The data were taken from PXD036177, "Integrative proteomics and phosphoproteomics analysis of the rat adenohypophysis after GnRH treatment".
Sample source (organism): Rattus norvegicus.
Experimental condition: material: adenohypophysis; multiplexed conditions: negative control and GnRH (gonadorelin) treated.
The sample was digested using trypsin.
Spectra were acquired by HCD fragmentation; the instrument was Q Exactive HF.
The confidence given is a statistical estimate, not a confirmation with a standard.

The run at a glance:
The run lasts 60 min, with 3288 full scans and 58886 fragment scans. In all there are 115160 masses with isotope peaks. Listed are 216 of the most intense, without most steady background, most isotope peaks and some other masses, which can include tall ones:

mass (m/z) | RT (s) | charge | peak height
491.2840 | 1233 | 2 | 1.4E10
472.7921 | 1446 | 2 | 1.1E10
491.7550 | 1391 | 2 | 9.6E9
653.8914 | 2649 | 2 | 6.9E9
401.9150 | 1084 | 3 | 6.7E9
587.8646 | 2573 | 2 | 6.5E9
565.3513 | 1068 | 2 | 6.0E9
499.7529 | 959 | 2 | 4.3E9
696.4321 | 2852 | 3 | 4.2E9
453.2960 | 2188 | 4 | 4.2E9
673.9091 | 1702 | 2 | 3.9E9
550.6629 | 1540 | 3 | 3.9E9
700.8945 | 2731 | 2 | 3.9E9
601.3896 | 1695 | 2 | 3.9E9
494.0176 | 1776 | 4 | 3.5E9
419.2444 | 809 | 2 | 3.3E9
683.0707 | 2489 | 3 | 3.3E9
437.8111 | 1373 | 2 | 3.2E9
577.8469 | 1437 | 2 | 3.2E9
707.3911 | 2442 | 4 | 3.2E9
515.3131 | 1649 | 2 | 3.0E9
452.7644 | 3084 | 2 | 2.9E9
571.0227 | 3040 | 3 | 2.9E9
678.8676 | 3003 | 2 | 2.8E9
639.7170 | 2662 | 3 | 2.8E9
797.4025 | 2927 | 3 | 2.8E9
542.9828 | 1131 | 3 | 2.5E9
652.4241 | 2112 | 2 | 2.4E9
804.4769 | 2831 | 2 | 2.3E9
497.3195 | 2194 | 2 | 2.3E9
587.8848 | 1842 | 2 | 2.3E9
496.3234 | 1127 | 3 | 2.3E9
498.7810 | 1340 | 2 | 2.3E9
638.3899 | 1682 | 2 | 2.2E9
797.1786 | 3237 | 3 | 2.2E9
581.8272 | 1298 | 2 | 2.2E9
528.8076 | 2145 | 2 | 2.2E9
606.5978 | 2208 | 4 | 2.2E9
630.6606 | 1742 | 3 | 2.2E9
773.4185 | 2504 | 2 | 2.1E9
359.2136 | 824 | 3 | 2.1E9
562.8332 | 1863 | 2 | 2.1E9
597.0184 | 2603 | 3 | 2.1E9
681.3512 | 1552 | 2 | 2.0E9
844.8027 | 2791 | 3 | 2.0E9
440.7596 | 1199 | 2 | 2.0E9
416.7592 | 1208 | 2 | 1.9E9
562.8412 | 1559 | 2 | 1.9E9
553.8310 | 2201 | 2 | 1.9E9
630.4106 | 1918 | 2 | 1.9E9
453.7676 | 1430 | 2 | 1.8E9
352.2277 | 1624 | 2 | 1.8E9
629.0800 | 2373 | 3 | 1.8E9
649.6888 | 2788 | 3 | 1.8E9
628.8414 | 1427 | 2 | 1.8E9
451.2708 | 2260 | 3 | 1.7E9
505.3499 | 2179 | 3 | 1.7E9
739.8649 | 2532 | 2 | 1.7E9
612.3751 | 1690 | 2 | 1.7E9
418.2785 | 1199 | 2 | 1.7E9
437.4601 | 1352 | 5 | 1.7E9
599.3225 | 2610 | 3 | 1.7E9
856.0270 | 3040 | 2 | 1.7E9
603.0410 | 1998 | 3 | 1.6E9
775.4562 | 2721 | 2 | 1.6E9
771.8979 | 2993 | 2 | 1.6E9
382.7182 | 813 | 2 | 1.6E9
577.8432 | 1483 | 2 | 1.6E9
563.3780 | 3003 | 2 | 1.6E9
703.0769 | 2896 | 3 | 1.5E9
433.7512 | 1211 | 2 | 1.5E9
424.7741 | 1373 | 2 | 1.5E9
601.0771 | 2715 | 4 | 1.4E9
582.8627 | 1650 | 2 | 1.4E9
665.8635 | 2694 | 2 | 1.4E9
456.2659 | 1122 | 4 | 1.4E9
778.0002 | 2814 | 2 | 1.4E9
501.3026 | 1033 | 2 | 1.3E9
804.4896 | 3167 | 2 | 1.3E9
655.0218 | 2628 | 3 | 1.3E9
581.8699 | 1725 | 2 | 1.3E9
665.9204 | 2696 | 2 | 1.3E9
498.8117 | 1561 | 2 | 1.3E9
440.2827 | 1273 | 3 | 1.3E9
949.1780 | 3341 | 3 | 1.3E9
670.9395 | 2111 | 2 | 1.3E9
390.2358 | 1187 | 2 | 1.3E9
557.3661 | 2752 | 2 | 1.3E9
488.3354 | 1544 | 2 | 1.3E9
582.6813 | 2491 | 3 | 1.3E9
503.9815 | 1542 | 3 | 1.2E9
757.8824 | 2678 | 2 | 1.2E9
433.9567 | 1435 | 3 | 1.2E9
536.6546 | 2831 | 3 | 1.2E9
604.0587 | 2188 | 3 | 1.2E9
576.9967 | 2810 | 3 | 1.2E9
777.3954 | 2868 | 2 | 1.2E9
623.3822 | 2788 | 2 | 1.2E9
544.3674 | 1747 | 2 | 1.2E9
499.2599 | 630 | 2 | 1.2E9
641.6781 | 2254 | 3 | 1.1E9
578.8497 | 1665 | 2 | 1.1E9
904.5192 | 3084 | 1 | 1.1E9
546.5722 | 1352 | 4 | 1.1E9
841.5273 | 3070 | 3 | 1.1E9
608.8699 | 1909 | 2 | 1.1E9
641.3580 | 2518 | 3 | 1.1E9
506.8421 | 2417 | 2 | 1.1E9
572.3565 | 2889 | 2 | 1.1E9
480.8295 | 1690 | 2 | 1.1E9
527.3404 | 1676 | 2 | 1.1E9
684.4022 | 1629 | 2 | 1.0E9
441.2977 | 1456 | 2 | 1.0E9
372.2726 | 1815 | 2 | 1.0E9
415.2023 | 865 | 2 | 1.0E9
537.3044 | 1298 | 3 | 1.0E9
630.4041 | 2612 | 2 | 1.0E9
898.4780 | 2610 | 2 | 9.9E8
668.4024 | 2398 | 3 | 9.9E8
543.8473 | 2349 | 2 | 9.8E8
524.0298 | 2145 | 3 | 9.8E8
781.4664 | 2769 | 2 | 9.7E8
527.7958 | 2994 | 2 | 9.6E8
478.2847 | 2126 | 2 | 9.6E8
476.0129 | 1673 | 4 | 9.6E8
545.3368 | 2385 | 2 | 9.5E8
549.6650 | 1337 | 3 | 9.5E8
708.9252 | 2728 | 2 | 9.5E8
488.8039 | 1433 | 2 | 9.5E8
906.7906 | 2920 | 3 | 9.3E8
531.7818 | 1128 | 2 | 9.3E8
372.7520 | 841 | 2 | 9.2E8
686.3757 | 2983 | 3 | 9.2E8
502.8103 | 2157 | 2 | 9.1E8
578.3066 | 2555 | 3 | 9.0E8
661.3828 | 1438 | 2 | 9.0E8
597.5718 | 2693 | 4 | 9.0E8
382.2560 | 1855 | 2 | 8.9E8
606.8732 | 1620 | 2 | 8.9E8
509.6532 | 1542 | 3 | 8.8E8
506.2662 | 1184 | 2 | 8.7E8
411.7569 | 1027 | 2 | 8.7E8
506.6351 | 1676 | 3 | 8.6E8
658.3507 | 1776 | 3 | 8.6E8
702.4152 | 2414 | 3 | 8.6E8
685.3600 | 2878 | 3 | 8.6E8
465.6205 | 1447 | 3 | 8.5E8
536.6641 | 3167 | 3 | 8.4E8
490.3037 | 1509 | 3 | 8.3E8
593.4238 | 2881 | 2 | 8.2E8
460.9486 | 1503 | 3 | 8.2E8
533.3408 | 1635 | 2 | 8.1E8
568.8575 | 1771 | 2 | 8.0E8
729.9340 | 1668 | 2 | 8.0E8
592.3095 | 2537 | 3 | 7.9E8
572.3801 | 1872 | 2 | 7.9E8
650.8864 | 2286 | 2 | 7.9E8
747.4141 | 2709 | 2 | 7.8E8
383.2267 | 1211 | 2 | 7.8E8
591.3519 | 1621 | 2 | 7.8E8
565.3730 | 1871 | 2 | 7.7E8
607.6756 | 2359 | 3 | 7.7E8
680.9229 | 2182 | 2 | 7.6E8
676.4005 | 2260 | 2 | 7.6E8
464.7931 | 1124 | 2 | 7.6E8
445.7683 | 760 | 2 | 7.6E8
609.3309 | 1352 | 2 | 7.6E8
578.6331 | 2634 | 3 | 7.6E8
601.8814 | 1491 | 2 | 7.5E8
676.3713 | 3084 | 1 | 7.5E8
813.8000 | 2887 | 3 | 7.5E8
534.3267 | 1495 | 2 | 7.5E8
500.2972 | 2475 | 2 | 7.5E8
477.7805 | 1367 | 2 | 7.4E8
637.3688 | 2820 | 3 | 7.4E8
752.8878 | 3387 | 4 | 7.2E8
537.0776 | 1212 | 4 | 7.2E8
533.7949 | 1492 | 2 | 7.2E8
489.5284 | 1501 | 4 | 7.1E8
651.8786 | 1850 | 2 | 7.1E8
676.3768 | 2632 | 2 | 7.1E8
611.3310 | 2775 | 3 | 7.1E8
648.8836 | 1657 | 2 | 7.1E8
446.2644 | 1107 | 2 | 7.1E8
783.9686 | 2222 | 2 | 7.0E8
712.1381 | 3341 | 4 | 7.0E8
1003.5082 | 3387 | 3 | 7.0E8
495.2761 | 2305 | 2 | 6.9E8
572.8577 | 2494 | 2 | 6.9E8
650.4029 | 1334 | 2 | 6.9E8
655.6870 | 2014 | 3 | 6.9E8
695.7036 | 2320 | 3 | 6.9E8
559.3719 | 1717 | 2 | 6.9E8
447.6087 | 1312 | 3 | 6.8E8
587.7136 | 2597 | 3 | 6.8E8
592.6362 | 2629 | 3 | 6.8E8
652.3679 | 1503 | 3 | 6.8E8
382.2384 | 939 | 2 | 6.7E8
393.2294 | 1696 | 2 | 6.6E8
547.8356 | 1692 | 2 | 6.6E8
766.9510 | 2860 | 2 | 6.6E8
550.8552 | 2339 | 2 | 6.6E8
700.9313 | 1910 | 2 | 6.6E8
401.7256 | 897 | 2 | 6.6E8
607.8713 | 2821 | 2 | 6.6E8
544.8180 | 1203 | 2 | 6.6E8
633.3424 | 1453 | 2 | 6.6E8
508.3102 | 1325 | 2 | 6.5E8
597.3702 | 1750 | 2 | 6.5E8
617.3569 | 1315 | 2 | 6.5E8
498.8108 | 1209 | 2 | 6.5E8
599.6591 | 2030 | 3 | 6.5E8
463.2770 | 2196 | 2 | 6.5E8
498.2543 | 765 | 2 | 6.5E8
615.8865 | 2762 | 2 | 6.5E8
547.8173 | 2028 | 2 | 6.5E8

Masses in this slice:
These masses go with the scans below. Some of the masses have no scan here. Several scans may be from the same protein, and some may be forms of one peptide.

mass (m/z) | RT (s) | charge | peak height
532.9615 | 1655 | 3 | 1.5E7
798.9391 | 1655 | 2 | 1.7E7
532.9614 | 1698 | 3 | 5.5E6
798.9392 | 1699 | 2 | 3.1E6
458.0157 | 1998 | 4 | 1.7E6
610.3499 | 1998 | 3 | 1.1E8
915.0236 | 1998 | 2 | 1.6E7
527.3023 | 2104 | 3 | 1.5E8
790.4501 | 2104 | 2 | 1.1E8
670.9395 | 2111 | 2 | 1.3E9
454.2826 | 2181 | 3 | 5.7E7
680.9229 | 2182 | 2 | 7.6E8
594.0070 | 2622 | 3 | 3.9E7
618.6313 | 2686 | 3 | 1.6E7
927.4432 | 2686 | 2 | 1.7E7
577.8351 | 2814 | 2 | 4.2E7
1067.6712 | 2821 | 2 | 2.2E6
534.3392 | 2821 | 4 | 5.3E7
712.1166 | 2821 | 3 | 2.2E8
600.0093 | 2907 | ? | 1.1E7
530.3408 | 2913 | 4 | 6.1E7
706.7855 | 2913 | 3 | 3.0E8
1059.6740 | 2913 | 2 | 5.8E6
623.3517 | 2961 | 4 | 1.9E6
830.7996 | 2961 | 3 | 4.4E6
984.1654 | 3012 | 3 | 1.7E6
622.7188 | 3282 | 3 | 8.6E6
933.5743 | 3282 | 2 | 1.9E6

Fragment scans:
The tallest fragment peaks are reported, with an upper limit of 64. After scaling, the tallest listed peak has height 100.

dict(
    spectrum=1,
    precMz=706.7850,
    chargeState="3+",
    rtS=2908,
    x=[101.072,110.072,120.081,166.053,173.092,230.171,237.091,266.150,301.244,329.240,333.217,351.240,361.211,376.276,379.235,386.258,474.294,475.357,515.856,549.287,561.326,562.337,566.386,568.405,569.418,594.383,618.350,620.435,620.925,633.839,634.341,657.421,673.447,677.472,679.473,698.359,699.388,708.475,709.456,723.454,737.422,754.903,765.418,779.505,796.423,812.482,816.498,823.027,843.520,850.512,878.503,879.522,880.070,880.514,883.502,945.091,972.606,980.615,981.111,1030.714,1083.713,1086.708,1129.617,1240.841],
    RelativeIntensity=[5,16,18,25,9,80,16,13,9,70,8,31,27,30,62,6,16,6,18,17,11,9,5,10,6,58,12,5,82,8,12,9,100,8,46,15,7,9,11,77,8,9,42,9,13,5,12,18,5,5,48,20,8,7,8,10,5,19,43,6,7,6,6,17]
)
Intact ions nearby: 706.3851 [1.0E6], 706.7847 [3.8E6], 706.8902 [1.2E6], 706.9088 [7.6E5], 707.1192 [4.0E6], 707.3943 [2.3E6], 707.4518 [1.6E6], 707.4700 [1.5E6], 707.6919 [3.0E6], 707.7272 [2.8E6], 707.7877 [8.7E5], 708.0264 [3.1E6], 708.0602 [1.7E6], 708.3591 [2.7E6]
Match: (+229.16)-MLSGFIPLK(+229.16)PTVK(+229.16), 0.99
Source protein: Alpha-1-inhibitor 3 (A1i3, P14046) (or a close relative)
Peak identities:
376.276 → y1
673.447 → y4
1030.714 → y5
515.856 → y5(2+)
1240.841 → y7
620.925 → y7(2+)
677.472 → y8(2+)
779.505 → y10(2+)
823.027 → y11(2+)
361.211 → b1
474.294 → b2
561.326 → b3
618.350 → b4
765.418 → b5
878.503 → b6
723.454 → b9(2+)
333.217 → a1
737.422 → a5
850.512 → a6
568.405 → int. PLK(+229.16)
120.081 → F immonium
230.171 → whole tag

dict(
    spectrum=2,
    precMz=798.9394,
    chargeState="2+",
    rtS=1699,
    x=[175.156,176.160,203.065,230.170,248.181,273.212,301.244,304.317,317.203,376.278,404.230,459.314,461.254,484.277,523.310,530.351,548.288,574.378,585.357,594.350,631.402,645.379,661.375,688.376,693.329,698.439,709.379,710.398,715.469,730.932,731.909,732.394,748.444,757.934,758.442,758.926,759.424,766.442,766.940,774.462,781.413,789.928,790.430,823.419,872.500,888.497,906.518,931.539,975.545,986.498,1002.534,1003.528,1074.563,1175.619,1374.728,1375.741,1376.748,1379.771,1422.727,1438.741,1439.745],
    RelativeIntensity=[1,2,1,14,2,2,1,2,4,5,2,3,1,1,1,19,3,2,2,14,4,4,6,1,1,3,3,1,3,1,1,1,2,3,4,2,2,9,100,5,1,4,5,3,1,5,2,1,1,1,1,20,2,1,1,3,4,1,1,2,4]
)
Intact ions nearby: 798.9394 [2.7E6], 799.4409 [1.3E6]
Match: (+229.16)-SSGSLLNN(+0.98)AM(+15.99)K(+229.16), 0.99
Source protein: Alpha-1-inhibitor 3 (A1i3, P14046) (or a close relative)
Peak identities:
376.278 → y1
523.310 → y2
594.350 → y3
709.379 → y4
823.419 → y5
317.203 → b1
404.230 → b2
461.254 → b3
548.288 → b4
661.375 → b5
774.462 → b6
888.497 → b7
1003.528 → b8
1074.563 → b9
459.314 → y2-CH4SO
530.351 → y3-CH4SO
645.379 → y4-CH4SO
759.424 → y5-CH4SO
872.500 → y6-CH4SO
1175.619 → y9-H2O
986.498 → b8-NH3
766.940 → p-CH4SO(2+)
789.928 → p-H2O(2+)
790.430 → p-NH3(2+)
230.170 → whole tag

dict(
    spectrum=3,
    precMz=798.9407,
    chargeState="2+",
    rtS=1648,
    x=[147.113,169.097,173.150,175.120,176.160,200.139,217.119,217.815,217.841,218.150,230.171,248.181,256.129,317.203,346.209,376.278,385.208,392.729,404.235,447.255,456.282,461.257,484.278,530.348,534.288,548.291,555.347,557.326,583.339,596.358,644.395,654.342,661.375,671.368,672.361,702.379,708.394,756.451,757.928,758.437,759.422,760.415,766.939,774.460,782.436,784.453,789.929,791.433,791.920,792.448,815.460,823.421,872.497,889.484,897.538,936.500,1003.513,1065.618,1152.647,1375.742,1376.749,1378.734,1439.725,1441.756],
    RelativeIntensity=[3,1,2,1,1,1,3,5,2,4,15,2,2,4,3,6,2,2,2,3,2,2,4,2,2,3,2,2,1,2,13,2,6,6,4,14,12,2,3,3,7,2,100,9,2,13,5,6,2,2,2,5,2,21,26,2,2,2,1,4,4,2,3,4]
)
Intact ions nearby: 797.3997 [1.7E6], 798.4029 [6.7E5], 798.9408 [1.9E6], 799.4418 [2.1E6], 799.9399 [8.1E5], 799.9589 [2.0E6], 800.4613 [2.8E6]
Same precursor as scan 2. A modification may sit on another residue here, which would move the fragments between the two sites. Shared peaks include that scan's b1, b2, b3, b4, b5, b6, y1 and y5.
Match: (+229.16)-SSGSLLN(+0.98)NAM(+15.99)K(+229.16), 0.99
Source protein: Alpha-1-inhibitor 3 (A1i3, P14046) (or a close relative)
Peak identities:
376.278 → y1
708.394 → y4
823.421 → y5
936.500 → y6
317.203 → b1
404.235 → b2
461.257 → b3
548.291 → b4
661.375 → b5
774.460 → b6
889.484 → b7
530.348 → y3-CH4SO
644.395 → y4-CH4SO
759.422 → y5-CH4SO
756.451 → b6-H2O
766.939 → p-CH4SO(2+)
789.929 → p-H2O(2+)
230.171 → whole tag

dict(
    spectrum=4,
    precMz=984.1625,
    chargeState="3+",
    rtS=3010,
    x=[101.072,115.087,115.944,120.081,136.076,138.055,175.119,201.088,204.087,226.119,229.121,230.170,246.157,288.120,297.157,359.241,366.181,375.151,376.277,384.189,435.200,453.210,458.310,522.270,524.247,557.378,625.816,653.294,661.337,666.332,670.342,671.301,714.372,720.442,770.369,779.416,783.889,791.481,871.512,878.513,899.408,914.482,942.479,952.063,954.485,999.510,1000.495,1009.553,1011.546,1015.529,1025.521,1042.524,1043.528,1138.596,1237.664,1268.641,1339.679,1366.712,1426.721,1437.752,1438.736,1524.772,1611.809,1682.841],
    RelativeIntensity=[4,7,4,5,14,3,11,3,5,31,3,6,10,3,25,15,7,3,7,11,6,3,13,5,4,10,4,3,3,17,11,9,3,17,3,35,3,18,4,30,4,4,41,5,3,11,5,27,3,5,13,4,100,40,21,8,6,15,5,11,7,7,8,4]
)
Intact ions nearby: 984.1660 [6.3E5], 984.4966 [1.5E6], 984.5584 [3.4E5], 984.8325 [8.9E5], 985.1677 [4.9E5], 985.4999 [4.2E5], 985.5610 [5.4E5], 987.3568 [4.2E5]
Match: (+229.16)-SEGYLYTPQASSAEVEMSAYVVLAR, 0.99
Source protein: Alpha-1-inhibitor 3 (A1i3, P14046) (or a close relative)
Peak identities:
175.119 → y1
246.157 → y2
359.241 → y3
458.310 → y4
557.378 → y5
720.442 → y6
791.481 → y7
878.513 → y8
1009.553 → y9
1138.596 → y10
1237.664 → y11
1366.712 → y12
1437.752 → y13
1524.772 → y14
1611.809 → y15
1682.841 → y16
954.485 → y18(2+)
666.332 → b4
779.416 → b5
942.479 → b6
1043.528 → b7
1268.641 → b9
1339.679 → b10
1426.721 → b11
1025.521 → b7-H2O
914.482 → a6
1015.529 → a7
201.088 → int. AE
226.119 → int. PQ
229.121 → int. EV
288.120 → int. SAE
297.157 → int. PQA
375.151 → int. SSAE
384.189 → int. PQAS
101.072 → Q immonium
136.076 → Y immonium
230.170 → whole tag

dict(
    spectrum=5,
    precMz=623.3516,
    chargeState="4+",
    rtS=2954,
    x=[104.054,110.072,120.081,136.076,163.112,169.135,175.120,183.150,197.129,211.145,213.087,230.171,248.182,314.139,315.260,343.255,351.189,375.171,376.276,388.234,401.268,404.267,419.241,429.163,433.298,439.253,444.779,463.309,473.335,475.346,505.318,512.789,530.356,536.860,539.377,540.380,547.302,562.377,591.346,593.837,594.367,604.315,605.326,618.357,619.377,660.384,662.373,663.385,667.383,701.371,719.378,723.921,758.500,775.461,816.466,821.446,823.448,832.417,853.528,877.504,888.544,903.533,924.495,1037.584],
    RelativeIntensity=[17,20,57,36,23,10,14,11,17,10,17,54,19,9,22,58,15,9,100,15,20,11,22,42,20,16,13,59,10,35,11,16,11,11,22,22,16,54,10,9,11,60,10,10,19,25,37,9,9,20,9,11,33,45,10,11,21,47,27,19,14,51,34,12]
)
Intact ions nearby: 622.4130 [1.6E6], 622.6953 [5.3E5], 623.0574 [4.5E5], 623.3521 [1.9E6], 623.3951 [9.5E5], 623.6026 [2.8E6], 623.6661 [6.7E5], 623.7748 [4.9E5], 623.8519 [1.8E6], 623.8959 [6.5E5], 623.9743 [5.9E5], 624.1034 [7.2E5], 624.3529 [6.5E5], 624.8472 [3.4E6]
Match: (+229.16)-ITM(+15.99)ALLESSLPDTDPVVSK(+229.16), 0.99
Source protein: Alpha-1-inhibitor 3 (A1i3, P14046) (or a close relative)
Peak identities:
376.276 → y1
463.309 → y2
562.377 → y3
758.500 → y5
593.837 → y9(2+)
343.255 → b1
662.373 → b4
775.461 → b5
888.544 → b6
315.260 → a1
429.163 → int. PDTD
104.054 → M immonium
230.171 → whole tag

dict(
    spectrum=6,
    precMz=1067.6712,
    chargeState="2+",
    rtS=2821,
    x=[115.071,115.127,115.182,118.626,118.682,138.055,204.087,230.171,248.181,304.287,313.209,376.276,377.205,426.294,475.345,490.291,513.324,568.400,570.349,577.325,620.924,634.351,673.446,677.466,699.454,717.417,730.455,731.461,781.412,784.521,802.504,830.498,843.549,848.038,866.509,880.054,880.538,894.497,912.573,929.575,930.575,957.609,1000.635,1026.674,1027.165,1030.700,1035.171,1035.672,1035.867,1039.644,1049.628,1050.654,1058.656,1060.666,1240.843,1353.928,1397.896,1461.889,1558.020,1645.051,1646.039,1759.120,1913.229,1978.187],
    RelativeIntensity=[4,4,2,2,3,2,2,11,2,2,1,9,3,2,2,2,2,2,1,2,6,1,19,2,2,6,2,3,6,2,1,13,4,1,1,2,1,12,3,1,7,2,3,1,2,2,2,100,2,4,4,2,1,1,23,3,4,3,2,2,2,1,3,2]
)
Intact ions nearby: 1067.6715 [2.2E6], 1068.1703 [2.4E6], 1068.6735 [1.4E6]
Against scan 1, the neutral mass is about 15.99 Da heavier. Shared peaks include scan 1's y1, y4, y5, y7, y7(2+) and y8(2+). Shifted by that mass: that scan's b1 to 377.205, b2 to 490.291, b3 to 577.325, b4 to 634.351, b5 to 781.412.
Match: (+229.16)-M(+15.99)LSGFIPLK(+229.16)PTVK(+229.16), 0.99
Source protein: Alpha-1-inhibitor 3 (A1i3, P14046) (or a close relative)
Peak identities:
376.276 → y1
475.345 → y2
673.446 → y4
1030.700 → y5
1240.843 → y7
620.924 → y7(2+)
1353.928 → y8
677.466 → y8(2+)
1558.020 → y10
1645.051 → y11
377.205 → b1
490.291 → b2
577.325 → b3
634.351 → b4
781.412 → b5
894.497 → b6
1461.889 → b9
830.498 → b11(2+)
426.294 → b2-CH4SO
513.324 → b3-CH4SO
570.349 → b4-CH4SO
717.417 → b5-CH4SO
1397.896 → b9-CH4SO
1035.672 → p-CH4SO(2+)
1058.656 → p-H2O(2+)
568.400 → int. PLK(+229.16)
230.171 → whole tag

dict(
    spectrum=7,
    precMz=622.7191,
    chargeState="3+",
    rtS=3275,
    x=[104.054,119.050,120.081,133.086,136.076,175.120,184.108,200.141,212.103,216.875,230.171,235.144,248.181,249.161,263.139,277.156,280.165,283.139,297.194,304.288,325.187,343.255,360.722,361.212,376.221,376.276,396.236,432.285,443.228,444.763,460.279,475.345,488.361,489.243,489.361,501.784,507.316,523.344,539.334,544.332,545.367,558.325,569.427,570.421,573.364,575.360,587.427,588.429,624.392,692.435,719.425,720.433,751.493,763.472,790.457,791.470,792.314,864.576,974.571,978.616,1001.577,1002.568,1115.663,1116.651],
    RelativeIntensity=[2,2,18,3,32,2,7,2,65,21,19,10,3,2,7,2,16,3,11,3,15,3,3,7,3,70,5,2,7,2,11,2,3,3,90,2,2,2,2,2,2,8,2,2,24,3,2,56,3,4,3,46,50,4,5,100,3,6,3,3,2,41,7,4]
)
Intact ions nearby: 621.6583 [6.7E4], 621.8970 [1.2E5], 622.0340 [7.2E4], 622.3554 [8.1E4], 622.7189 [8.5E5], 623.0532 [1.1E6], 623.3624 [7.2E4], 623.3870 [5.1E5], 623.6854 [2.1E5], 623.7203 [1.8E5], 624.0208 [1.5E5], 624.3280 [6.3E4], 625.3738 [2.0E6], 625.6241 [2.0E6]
Match: (+229.16)-MVLFAPNIYVLK(+229.16), 0.99
Source protein: Alpha-1-inhibitor 3 (A1i3, P14046) (or a close relative)
Peak identities:
376.276 → y1
489.361 → y2
588.429 → y3
751.493 → y4
864.576 → y5
978.616 → y6
361.212 → b1
460.279 → b2
573.364 → b3
720.433 → b4
791.470 → b5
1002.568 → b7
570.421 → y3-H2O
432.285 → a2
545.367 → a3
692.435 → a4
763.472 → a5
974.571 → a7
184.108 → int. PN-CO
212.103 → int. PN
235.144 → int. YV-CO
249.161 → int. IY-CO
263.139 → int. YV
277.156 → int. IY
283.139 → int. APN
325.187 → int. PNI
376.221 → int. IYV
104.054 → M immonium
120.081 → F immonium
136.076 → Y immonium
230.171 → whole tag

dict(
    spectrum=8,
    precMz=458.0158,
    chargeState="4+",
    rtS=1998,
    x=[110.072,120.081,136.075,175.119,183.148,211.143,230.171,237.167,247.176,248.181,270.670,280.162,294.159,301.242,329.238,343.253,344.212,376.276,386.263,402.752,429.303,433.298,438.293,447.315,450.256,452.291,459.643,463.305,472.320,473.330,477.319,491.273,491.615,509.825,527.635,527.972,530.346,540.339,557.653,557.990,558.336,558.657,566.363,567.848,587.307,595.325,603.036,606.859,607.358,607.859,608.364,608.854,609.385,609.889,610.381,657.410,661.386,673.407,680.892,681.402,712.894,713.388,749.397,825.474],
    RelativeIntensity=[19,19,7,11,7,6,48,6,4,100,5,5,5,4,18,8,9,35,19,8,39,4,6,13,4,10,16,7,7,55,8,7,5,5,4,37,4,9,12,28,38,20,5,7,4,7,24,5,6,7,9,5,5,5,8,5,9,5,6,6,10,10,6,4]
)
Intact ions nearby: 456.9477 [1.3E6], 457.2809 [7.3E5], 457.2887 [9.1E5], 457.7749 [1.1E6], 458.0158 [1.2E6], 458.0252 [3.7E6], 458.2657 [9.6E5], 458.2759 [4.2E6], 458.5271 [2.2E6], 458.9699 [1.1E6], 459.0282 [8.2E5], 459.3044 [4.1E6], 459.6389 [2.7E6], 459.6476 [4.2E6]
Match: (+229.16)-VQTVPLTC(+57.02)NNPK(+229.16), 0.90
Source protein: Alpha-1-inhibitor 3 (A1i3, P14046) (or a close relative)
Peak identities:
376.276 → y1
473.330 → y2
237.167 → y2(2+)
329.238 → b1
558.336 → b3
657.410 → b4
540.339 → b3-H2O
301.242 → a1
429.303 → a2
530.346 → a3
230.171 → whole tag

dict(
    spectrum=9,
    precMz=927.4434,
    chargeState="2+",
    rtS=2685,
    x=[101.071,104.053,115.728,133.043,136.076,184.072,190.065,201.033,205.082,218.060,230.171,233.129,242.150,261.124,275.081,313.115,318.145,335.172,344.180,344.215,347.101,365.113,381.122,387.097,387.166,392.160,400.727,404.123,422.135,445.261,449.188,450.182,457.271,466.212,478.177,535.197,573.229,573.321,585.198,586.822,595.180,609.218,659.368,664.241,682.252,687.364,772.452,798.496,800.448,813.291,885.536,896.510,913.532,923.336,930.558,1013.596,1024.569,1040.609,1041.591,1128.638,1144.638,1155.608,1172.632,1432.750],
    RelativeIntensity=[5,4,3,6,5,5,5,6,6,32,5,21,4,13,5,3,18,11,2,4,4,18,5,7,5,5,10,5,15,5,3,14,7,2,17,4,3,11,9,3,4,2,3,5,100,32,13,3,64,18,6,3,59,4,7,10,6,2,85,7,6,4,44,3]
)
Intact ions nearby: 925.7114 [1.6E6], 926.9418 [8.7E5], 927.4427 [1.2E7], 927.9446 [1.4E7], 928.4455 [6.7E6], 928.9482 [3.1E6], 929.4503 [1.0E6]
Match: (+229.16)-NTQNLIQMPYGC(+57.02)GE, 0.85; (+229.16)-NTQNLLQMPYGC(+57.02)GE, 0.10
Leucine and isoleucine cannot be told apart here.
Source protein: Alpha-1-inhibitor 3 (A1i3, P14046) (or a close relative)
Peak identities (best match):
205.082 → y2
365.113 → y3
422.135 → y4
585.198 → y5
682.252 → y6
813.291 → y7
344.215 → b1
445.261 → b2
573.321 → b3
687.364 → b4
800.448 → b5
913.532 → b6
1041.591 → b7
1172.632 → b8
1432.750 → b10
347.101 → y3-H2O
404.123 → y4-H2O
664.241 → y6-H2O
923.336 → y8-H2O
896.510 → b6-NH3
1024.569 → b7-NH3
1155.608 → b8-NH3
659.368 → a4
772.452 → a5
885.536 → a6
1013.596 → a7
1144.638 → a8
190.065 → int. GC(+57.02)-CO
218.060 → int. GC(+57.02)
233.129 → int. PY-CO
242.150 → int. IQ
261.124 → int. PY
275.081 → int. GC(+57.02)G
318.145 → int. PYG
381.122 → int. YGC(+57.02)
449.188 → int. MPYG
478.177 → int. PYGC(+57.02)
535.197 → int. PYGC(+57.02)G
101.071 → Q immonium
104.053 → M immonium
133.043 → C(cam) immonium
136.076 → Y immonium
230.171 → whole tag

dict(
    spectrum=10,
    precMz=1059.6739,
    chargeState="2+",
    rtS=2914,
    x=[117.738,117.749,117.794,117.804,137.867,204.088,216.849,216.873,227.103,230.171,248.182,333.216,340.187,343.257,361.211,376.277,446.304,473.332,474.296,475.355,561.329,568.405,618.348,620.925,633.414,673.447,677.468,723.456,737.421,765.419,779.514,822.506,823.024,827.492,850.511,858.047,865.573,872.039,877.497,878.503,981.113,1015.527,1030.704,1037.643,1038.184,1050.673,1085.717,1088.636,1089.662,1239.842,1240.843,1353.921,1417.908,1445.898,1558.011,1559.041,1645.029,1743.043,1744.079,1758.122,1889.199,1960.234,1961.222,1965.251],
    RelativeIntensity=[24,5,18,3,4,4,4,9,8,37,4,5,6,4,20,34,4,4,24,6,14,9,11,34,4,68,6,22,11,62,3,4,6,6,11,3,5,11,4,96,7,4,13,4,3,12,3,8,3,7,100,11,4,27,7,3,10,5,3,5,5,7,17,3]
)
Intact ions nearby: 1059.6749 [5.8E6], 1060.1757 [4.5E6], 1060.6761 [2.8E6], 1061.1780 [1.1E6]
Same neutral mass as scan 1, in a different charge state and at about the same time. The peaks in common include scan 1's y1, y4, y5, y7, y7(2+), y8(2+), y10(2+) and y11(2+).
Match: (+229.16)-MLSGFIPLK(+229.16)PTVK(+229.16), 0.99
Source protein: Alpha-1-inhibitor 3 (A1i3, P14046) (or a close relative)
Peak identities:
376.277 → y1
673.447 → y4
1030.704 → y5
1240.843 → y7
620.925 → y7(2+)
1353.921 → y8
677.468 → y8(2+)
1558.011 → y10
779.514 → y10(2+)
1645.029 → y11
823.024 → y11(2+)
1758.122 → y12
361.211 → b1
474.296 → b2
561.329 → b3
618.348 → b4
765.419 → b5
878.503 → b6
1088.636 → b8
1445.898 → b9
723.456 → b9(2+)
822.506 → b11(2+)
872.039 → b12(2+)
333.216 → a1
446.304 → a2
737.421 → a5
850.511 → a6
1417.908 → a9
1050.673 → p-H2O(2+)
568.405 → int. PLK(+229.16)
865.573 → int. PLK(+229.16)PTV
230.171 → whole tag

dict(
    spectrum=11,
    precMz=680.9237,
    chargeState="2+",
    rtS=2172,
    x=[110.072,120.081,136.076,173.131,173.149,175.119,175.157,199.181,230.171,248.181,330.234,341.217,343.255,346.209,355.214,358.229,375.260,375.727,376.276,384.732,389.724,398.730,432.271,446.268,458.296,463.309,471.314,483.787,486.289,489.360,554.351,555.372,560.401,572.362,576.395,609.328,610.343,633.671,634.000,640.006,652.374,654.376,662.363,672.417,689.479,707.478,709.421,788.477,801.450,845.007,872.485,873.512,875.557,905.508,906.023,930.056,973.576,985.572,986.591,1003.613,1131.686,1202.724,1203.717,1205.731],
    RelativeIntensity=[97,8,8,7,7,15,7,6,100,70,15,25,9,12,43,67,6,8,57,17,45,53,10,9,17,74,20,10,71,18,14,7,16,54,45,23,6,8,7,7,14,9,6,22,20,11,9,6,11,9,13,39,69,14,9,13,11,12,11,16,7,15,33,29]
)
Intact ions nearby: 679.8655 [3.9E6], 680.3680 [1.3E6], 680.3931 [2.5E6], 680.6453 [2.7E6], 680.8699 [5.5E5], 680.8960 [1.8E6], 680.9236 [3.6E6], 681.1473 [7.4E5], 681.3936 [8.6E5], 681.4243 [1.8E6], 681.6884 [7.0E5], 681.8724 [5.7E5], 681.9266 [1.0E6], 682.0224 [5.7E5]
Match: (+229.16)-QQPAFALK(+229.16), 0.99
Source protein: Alpha-1-inhibitor 3 (A1i3, P14046) (or a close relative)
Peak identities:
376.276 → y1
489.360 → y2
560.401 → y3
707.478 → y4
875.557 → y6
1003.613 → y7
358.229 → b1
486.289 → b2
654.376 → b4
801.450 → b5
872.485 → b6
985.572 → b7
986.591 → y7-NH3
330.234 → a1
458.296 → a2
672.417 → p-NH3(2+)
120.081 → F immonium
230.171 → whole tag

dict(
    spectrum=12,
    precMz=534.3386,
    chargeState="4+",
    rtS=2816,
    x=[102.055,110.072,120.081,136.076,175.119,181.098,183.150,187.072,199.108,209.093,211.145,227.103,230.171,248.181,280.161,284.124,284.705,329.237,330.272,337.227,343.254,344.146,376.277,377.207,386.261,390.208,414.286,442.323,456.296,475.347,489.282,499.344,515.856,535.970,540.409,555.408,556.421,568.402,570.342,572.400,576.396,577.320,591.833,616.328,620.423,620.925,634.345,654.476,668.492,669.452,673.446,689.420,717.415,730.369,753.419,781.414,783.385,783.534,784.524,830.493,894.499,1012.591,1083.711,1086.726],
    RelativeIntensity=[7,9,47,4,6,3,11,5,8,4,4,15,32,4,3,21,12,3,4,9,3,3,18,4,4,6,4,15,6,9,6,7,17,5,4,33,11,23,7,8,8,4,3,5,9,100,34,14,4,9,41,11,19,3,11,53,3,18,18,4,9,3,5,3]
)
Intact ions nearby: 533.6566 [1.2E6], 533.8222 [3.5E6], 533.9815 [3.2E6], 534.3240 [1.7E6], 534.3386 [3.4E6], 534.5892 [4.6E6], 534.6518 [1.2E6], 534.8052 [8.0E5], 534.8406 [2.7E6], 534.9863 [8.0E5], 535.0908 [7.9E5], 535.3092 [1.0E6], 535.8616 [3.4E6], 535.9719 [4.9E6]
The same neutral mass as scan 6, in a different charge state and at about the same time. Recurring here: that scan's b4, b5, b6, b11(2+), y1, y2, y4 and y7(2+).
Match: (+229.16)-M(+15.99)LSGFIPLK(+229.16)PTVK(+229.16), 0.99
Source protein: Alpha-1-inhibitor 3 (A1i3, P14046) (or a close relative)
Peak identities:
376.277 → y1
475.347 → y2
576.396 → y3
673.446 → y4
337.227 → y4(2+)
515.856 → y5(2+)
572.400 → y6(2+)
620.925 → y7(2+)
414.286 → y7(3+)
377.207 → b1
577.320 → b3
634.345 → b4
781.414 → b5
894.499 → b6
830.493 → b11(2+)
570.342 → b4-CH4SO
717.415 → b5-CH4SO
753.419 → a5
181.098 → int. PT-H2O
183.150 → int. IP-CO
199.108 → int. PT
211.145 → int. IP
568.402 → int. PLK(+229.16)
669.452 → int. LK(+229.16)PT
120.081 → F immonium
230.171 → whole tag

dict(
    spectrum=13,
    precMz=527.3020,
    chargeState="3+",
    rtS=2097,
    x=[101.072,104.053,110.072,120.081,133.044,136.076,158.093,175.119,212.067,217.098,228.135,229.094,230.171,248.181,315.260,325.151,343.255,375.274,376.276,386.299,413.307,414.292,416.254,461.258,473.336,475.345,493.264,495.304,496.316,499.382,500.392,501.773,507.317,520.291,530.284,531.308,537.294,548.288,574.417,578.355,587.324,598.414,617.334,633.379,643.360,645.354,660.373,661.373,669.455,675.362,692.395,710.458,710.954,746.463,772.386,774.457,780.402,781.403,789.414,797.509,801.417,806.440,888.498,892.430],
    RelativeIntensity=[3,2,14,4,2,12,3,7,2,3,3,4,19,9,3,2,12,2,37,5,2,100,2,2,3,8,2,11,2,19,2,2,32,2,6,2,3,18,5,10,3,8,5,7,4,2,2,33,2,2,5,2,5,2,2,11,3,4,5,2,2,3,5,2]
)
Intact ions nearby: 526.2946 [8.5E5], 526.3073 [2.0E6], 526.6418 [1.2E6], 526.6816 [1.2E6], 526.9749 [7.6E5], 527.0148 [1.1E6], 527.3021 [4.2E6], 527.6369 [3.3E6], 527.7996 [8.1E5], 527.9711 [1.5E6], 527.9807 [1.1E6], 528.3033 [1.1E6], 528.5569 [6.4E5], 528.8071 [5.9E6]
Against scan 2, the neutral mass is about 16.98 Da lighter. The peaks in common include that scan's b3, b4, b5, b6, b7 and y1. Shifted by that mass: scan 2's y4 to 692.395, y5 to 806.440.
Match: (+229.16)-SSGSLLNNAMK(+229.16), 0.99
Source protein: Alpha-1-inhibitor 3 (A1i3, P14046) (or a close relative)
Peak identities:
376.276 → y1
507.317 → y2
578.355 → y3
692.395 → y4
806.440 → y5
461.258 → b3
548.288 → b4
661.373 → b5
774.457 → b6
888.498 → b7
789.414 → y5-NH3
530.284 → b4-H2O
643.360 → b5-H2O
520.291 → a4
633.379 → a5
746.463 → a6
104.053 → M immonium
230.171 → whole tag

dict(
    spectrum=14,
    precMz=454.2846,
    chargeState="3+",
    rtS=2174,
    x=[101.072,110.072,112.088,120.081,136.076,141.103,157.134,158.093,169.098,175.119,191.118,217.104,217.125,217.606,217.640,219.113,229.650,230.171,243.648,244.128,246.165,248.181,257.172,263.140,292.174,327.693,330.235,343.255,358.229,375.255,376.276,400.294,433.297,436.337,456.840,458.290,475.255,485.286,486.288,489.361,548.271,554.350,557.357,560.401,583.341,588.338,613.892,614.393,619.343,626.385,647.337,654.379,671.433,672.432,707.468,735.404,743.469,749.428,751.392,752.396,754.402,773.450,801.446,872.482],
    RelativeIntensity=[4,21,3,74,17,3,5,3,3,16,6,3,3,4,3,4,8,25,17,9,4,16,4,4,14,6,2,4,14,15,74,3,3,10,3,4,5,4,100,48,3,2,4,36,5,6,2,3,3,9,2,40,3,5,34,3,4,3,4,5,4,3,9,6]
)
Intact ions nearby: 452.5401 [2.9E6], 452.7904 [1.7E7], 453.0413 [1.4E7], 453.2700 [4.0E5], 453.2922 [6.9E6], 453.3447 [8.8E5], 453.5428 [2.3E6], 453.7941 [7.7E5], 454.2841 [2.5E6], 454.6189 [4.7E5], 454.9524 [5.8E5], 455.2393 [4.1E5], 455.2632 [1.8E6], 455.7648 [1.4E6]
The same neutral mass as scan 11, in a different charge state and at about the same time. Shared peaks include that scan's b2, b4, b5, b6, y1, y2, y3 and y4.
Match: (+229.16)-QQPAFALK(+229.16), 0.99
Source protein: Alpha-1-inhibitor 3 (A1i3, P14046) (or a close relative)
Peak identities:
376.276 → y1
489.361 → y2
560.401 → y3
707.468 → y4
358.229 → b1
486.288 → b2
583.341 → b3
654.379 → b4
801.446 → b5
872.482 → b6
330.235 → a1
458.290 → a2
626.385 → a4
773.450 → a5
141.103 → int. PA-CO
169.098 → int. PA
191.118 → int. AF-CO
219.113 → int. AF
101.072 → Q immonium
120.081 → F immonium
230.171 → whole tag

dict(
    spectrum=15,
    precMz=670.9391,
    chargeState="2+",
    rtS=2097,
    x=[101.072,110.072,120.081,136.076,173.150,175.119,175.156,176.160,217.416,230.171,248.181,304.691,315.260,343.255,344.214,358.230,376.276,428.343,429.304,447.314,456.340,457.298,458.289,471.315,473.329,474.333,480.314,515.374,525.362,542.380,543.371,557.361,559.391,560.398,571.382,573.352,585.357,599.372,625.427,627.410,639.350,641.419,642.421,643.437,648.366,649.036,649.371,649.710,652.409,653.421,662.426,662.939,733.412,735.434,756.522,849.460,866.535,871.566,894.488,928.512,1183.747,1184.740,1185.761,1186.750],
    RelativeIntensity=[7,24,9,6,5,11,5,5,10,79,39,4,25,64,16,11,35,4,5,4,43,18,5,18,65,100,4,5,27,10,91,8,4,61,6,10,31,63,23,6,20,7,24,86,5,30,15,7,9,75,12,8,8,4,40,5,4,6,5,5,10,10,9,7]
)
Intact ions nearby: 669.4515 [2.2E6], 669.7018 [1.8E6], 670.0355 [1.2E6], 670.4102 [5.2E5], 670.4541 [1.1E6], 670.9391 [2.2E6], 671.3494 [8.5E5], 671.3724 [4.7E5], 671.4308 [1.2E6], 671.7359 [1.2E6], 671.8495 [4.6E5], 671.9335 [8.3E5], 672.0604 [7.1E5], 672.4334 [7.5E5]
Match: (+229.16)-NLQPAIVK(+229.16), 0.80; (+229.16)-NQLLPAVK(+229.16), 0.10
Different peptides fit this precursor.
Source protein: Alpha-1-inhibitor 3 (A1i3, P14046) (or a close relative), if the peptide is right
Peak identities (best match):
376.276 → y1
756.522 → y5
344.214 → b1
457.298 → b2
585.357 → b3
866.535 → b6
735.434 → b5-H2O
429.304 → a2
557.361 → a3
662.426 → p-NH3(2+)
101.072 → Q immonium
230.171 → whole tag

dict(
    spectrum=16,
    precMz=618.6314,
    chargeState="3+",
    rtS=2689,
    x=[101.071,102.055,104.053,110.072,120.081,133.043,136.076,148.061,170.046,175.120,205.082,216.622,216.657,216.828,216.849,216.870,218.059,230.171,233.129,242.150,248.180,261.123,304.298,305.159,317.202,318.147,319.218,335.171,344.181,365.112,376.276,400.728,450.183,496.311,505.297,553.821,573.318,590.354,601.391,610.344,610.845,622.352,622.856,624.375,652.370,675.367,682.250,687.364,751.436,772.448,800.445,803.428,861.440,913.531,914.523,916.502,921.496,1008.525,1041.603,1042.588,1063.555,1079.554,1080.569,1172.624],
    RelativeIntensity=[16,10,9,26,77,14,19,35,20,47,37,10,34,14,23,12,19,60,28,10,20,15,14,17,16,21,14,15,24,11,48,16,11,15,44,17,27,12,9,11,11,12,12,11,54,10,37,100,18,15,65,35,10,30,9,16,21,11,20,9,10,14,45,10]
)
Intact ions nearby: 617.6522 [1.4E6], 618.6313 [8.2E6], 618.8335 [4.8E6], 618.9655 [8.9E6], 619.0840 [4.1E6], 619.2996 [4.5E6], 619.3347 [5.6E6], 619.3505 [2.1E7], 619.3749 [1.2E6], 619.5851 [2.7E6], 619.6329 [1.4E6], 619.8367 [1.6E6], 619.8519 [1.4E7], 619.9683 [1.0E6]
Same neutral mass as scan 9, in a different charge state and at about the same time. Recurring here: that scan's b3, b4, b5, b6, b8, y2, y3 and y6.
Match: (+229.16)-NTQNLIQMPYGC(+57.02)GE, 0.85; (+229.16)-NTQNLLQMPYGC(+57.02)GE, 0.10
Leucine and isoleucine cannot be told apart here.
Source protein: Alpha-1-inhibitor 3 (A1i3, P14046) (or a close relative)
Peak identities (best match):
148.061 → y1
205.082 → y2
365.112 → y3
682.250 → y6
573.318 → b3
687.364 → b4
800.445 → b5
913.531 → b6
1172.624 → b8
772.448 → a5
318.147 → int. PYG
101.071 → Q immonium
102.055 → E immonium
104.053 → M immonium
133.043 → C(cam) immonium
136.076 → Y immonium
230.171 → whole tag

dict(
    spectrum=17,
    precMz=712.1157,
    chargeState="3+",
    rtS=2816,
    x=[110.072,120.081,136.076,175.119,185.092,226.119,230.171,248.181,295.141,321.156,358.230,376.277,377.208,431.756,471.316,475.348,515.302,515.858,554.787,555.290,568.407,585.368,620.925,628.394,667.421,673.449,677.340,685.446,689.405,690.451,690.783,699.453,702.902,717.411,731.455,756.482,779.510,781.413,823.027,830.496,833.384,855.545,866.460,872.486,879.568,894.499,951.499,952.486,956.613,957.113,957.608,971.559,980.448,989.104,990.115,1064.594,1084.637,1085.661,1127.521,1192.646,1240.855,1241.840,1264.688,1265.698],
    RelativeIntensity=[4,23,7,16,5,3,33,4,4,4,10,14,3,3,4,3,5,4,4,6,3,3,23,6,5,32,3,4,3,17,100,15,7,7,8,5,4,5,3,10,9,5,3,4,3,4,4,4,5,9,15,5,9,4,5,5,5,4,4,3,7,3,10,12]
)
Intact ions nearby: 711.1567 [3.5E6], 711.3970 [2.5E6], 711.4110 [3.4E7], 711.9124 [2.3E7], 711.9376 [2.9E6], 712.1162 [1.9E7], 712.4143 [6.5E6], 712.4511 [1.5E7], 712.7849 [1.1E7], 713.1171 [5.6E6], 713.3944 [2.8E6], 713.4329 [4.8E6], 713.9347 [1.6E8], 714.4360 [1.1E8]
The same neutral mass as scan 12, at another charge and at about the same time. Recurring here: scan 12's b5, b6, b11(2+), y1, y2, y4, y5(2+) and y7(2+).
Match: (+229.16)-M(+15.99)LSGFIPLK(+229.16)PTVK(+229.16), 0.99
Source protein: Alpha-1-inhibitor 3 (A1i3, P14046) (or a close relative)
Peak identities:
376.277 → y1
475.348 → y2
673.449 → y4
515.858 → y5(2+)
1240.855 → y7
620.925 → y7(2+)
779.510 → y10(2+)
823.027 → y11(2+)
879.568 → y12(2+)
377.208 → b1
781.413 → b5
894.499 → b6
731.455 → b9(2+)
830.496 → b11(2+)
717.411 → b5-CH4SO
690.783 → p-CH4SO(3+)
568.407 → int. PLK(+229.16)
120.081 → F immonium
230.171 → whole tag

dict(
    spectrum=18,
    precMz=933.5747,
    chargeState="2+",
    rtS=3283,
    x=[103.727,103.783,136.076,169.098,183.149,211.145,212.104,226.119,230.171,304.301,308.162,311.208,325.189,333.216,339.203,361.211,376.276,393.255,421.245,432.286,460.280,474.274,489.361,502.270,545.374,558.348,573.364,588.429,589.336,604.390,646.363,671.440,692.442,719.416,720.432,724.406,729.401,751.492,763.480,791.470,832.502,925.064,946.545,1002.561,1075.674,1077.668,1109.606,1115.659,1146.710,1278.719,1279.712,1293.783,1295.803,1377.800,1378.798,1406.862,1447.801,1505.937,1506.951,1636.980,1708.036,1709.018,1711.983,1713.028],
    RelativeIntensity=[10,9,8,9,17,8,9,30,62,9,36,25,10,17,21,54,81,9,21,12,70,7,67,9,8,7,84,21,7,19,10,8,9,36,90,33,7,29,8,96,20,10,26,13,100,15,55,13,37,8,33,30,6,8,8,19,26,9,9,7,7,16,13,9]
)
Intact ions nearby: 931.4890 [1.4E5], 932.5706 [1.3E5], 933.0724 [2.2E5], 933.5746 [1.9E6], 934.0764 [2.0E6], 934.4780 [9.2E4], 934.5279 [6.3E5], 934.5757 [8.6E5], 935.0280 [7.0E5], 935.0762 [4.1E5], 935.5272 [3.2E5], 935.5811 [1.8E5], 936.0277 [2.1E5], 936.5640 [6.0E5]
The same neutral mass as scan 7, at another charge and at about the same time. The peaks in common include scan 7's b3, b4, b5, b7, y1, y2, y3 and y4.
Match: (+229.16)-MVLFAPNIYVLK(+229.16), 0.99
Source protein: Alpha-1-inhibitor 3 (A1i3, P14046) (or a close relative)
Peak identities:
376.276 → y1
489.361 → y2
588.429 → y3
751.492 → y4
1075.674 → y7
1146.710 → y8
1293.783 → y9
1406.862 → y10
1505.937 → y11
361.211 → b1
460.280 → b2
573.364 → b3
720.432 → b4
791.470 → b5
1002.561 → b7
1115.659 → b8
1278.719 → b9
333.216 → a1
432.286 → a2
545.374 → a3
692.442 → a4
763.480 → a5
925.064 → p-NH3(2+)
169.098 → int. AP
212.104 → int. PN
325.189 → int. PNI
136.076 → Y immonium
230.171 → whole tag
1506.951 → y11 isotope

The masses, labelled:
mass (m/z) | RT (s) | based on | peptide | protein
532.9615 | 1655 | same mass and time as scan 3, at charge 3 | (+229.16)-SSGSLLN(+0.98)NAM(+15.99)K(+229.16) | A1i3 (or a close relative)
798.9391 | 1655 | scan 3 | (+229.16)-SSGSLLN(+0.98)NAM(+15.99)K(+229.16) | A1i3 (or a close relative)
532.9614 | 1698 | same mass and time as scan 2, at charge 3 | (+229.16)-SSGSLLNN(+0.98)AM(+15.99)K(+229.16) | A1i3 (or a close relative)
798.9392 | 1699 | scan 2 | (+229.16)-SSGSLLNN(+0.98)AM(+15.99)K(+229.16) | A1i3 (or a close relative)
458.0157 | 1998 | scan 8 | (+229.16)-VQTVPLTC(+57.02)NNPK(+229.16) | A1i3 (or a close relative)
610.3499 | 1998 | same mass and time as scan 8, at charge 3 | (+229.16)-VQTVPLTC(+57.02)NNPK(+229.16) | A1i3 (or a close relative)
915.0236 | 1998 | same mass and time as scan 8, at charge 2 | (+229.16)-VQTVPLTC(+57.02)NNPK(+229.16) | A1i3 (or a close relative)
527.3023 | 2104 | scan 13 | (+229.16)-SSGSLLNNAMK(+229.16) | A1i3 (or a close relative)
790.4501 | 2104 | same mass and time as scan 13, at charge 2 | (+229.16)-SSGSLLNNAMK(+229.16) | A1i3 (or a close relative)
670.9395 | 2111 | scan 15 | (+229.16)-NLQPAIVK(+229.16) (uncertain) | A1i3 (or a close relative), if the peptide is right
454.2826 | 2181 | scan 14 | (+229.16)-QQPAFALK(+229.16) | A1i3 (or a close relative)
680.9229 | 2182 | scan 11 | (+229.16)-QQPAFALK(+229.16) | A1i3 (or a close relative)
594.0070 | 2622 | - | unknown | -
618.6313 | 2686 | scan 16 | (+229.16)-NTQNLIQMPYGC(+57.02)GE | A1i3 (or a close relative)
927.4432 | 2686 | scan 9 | (+229.16)-NTQNLIQMPYGC(+57.02)GE | A1i3 (or a close relative)
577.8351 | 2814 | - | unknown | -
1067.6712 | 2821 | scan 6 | (+229.16)-M(+15.99)LSGFIPLK(+229.16)PTVK(+229.16) | A1i3 (or a close relative)
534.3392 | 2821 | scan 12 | (+229.16)-M(+15.99)LSGFIPLK(+229.16)PTVK(+229.16) | A1i3 (or a close relative)
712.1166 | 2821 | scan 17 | (+229.16)-M(+15.99)LSGFIPLK(+229.16)PTVK(+229.16) | A1i3 (or a close relative)
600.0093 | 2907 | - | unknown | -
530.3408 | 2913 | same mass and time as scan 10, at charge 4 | (+229.16)-MLSGFIPLK(+229.16)PTVK(+229.16) | A1i3 (or a close relative)
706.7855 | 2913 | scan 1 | (+229.16)-MLSGFIPLK(+229.16)PTVK(+229.16) | A1i3 (or a close relative)
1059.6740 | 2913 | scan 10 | (+229.16)-MLSGFIPLK(+229.16)PTVK(+229.16) | A1i3 (or a close relative)
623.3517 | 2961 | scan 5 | (+229.16)-ITM(+15.99)ALLESSLPDTDPVVSK(+229.16) | A1i3 (or a close relative)
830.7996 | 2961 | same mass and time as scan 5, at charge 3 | (+229.16)-ITM(+15.99)ALLESSLPDTDPVVSK(+229.16) | A1i3 (or a close relative)
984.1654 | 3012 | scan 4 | (+229.16)-SEGYLYTPQASSAEVEMSAYVVLAR | A1i3 (or a close relative)
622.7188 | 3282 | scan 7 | (+229.16)-MVLFAPNIYVLK(+229.16) | A1i3 (or a close relative)
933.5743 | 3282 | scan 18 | (+229.16)-MVLFAPNIYVLK(+229.16) | A1i3 (or a close relative)

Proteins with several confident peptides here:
- Scans 1, 2, 3, 4, 5, 6, 7, 8, 9, 10, 11, 12, 13, 14, 16, 17 and 18: 8 peptides of Alpha-1-inhibitor 3 (A1i3, P14046). These scans cover residues 964-977, 980-991, 1085-1095, 1108-1126, 1195-1219, 1340-1359 and 1388-1400 of its 1477 residues. Each could also come from a close relative. Scan 15 may belong here too.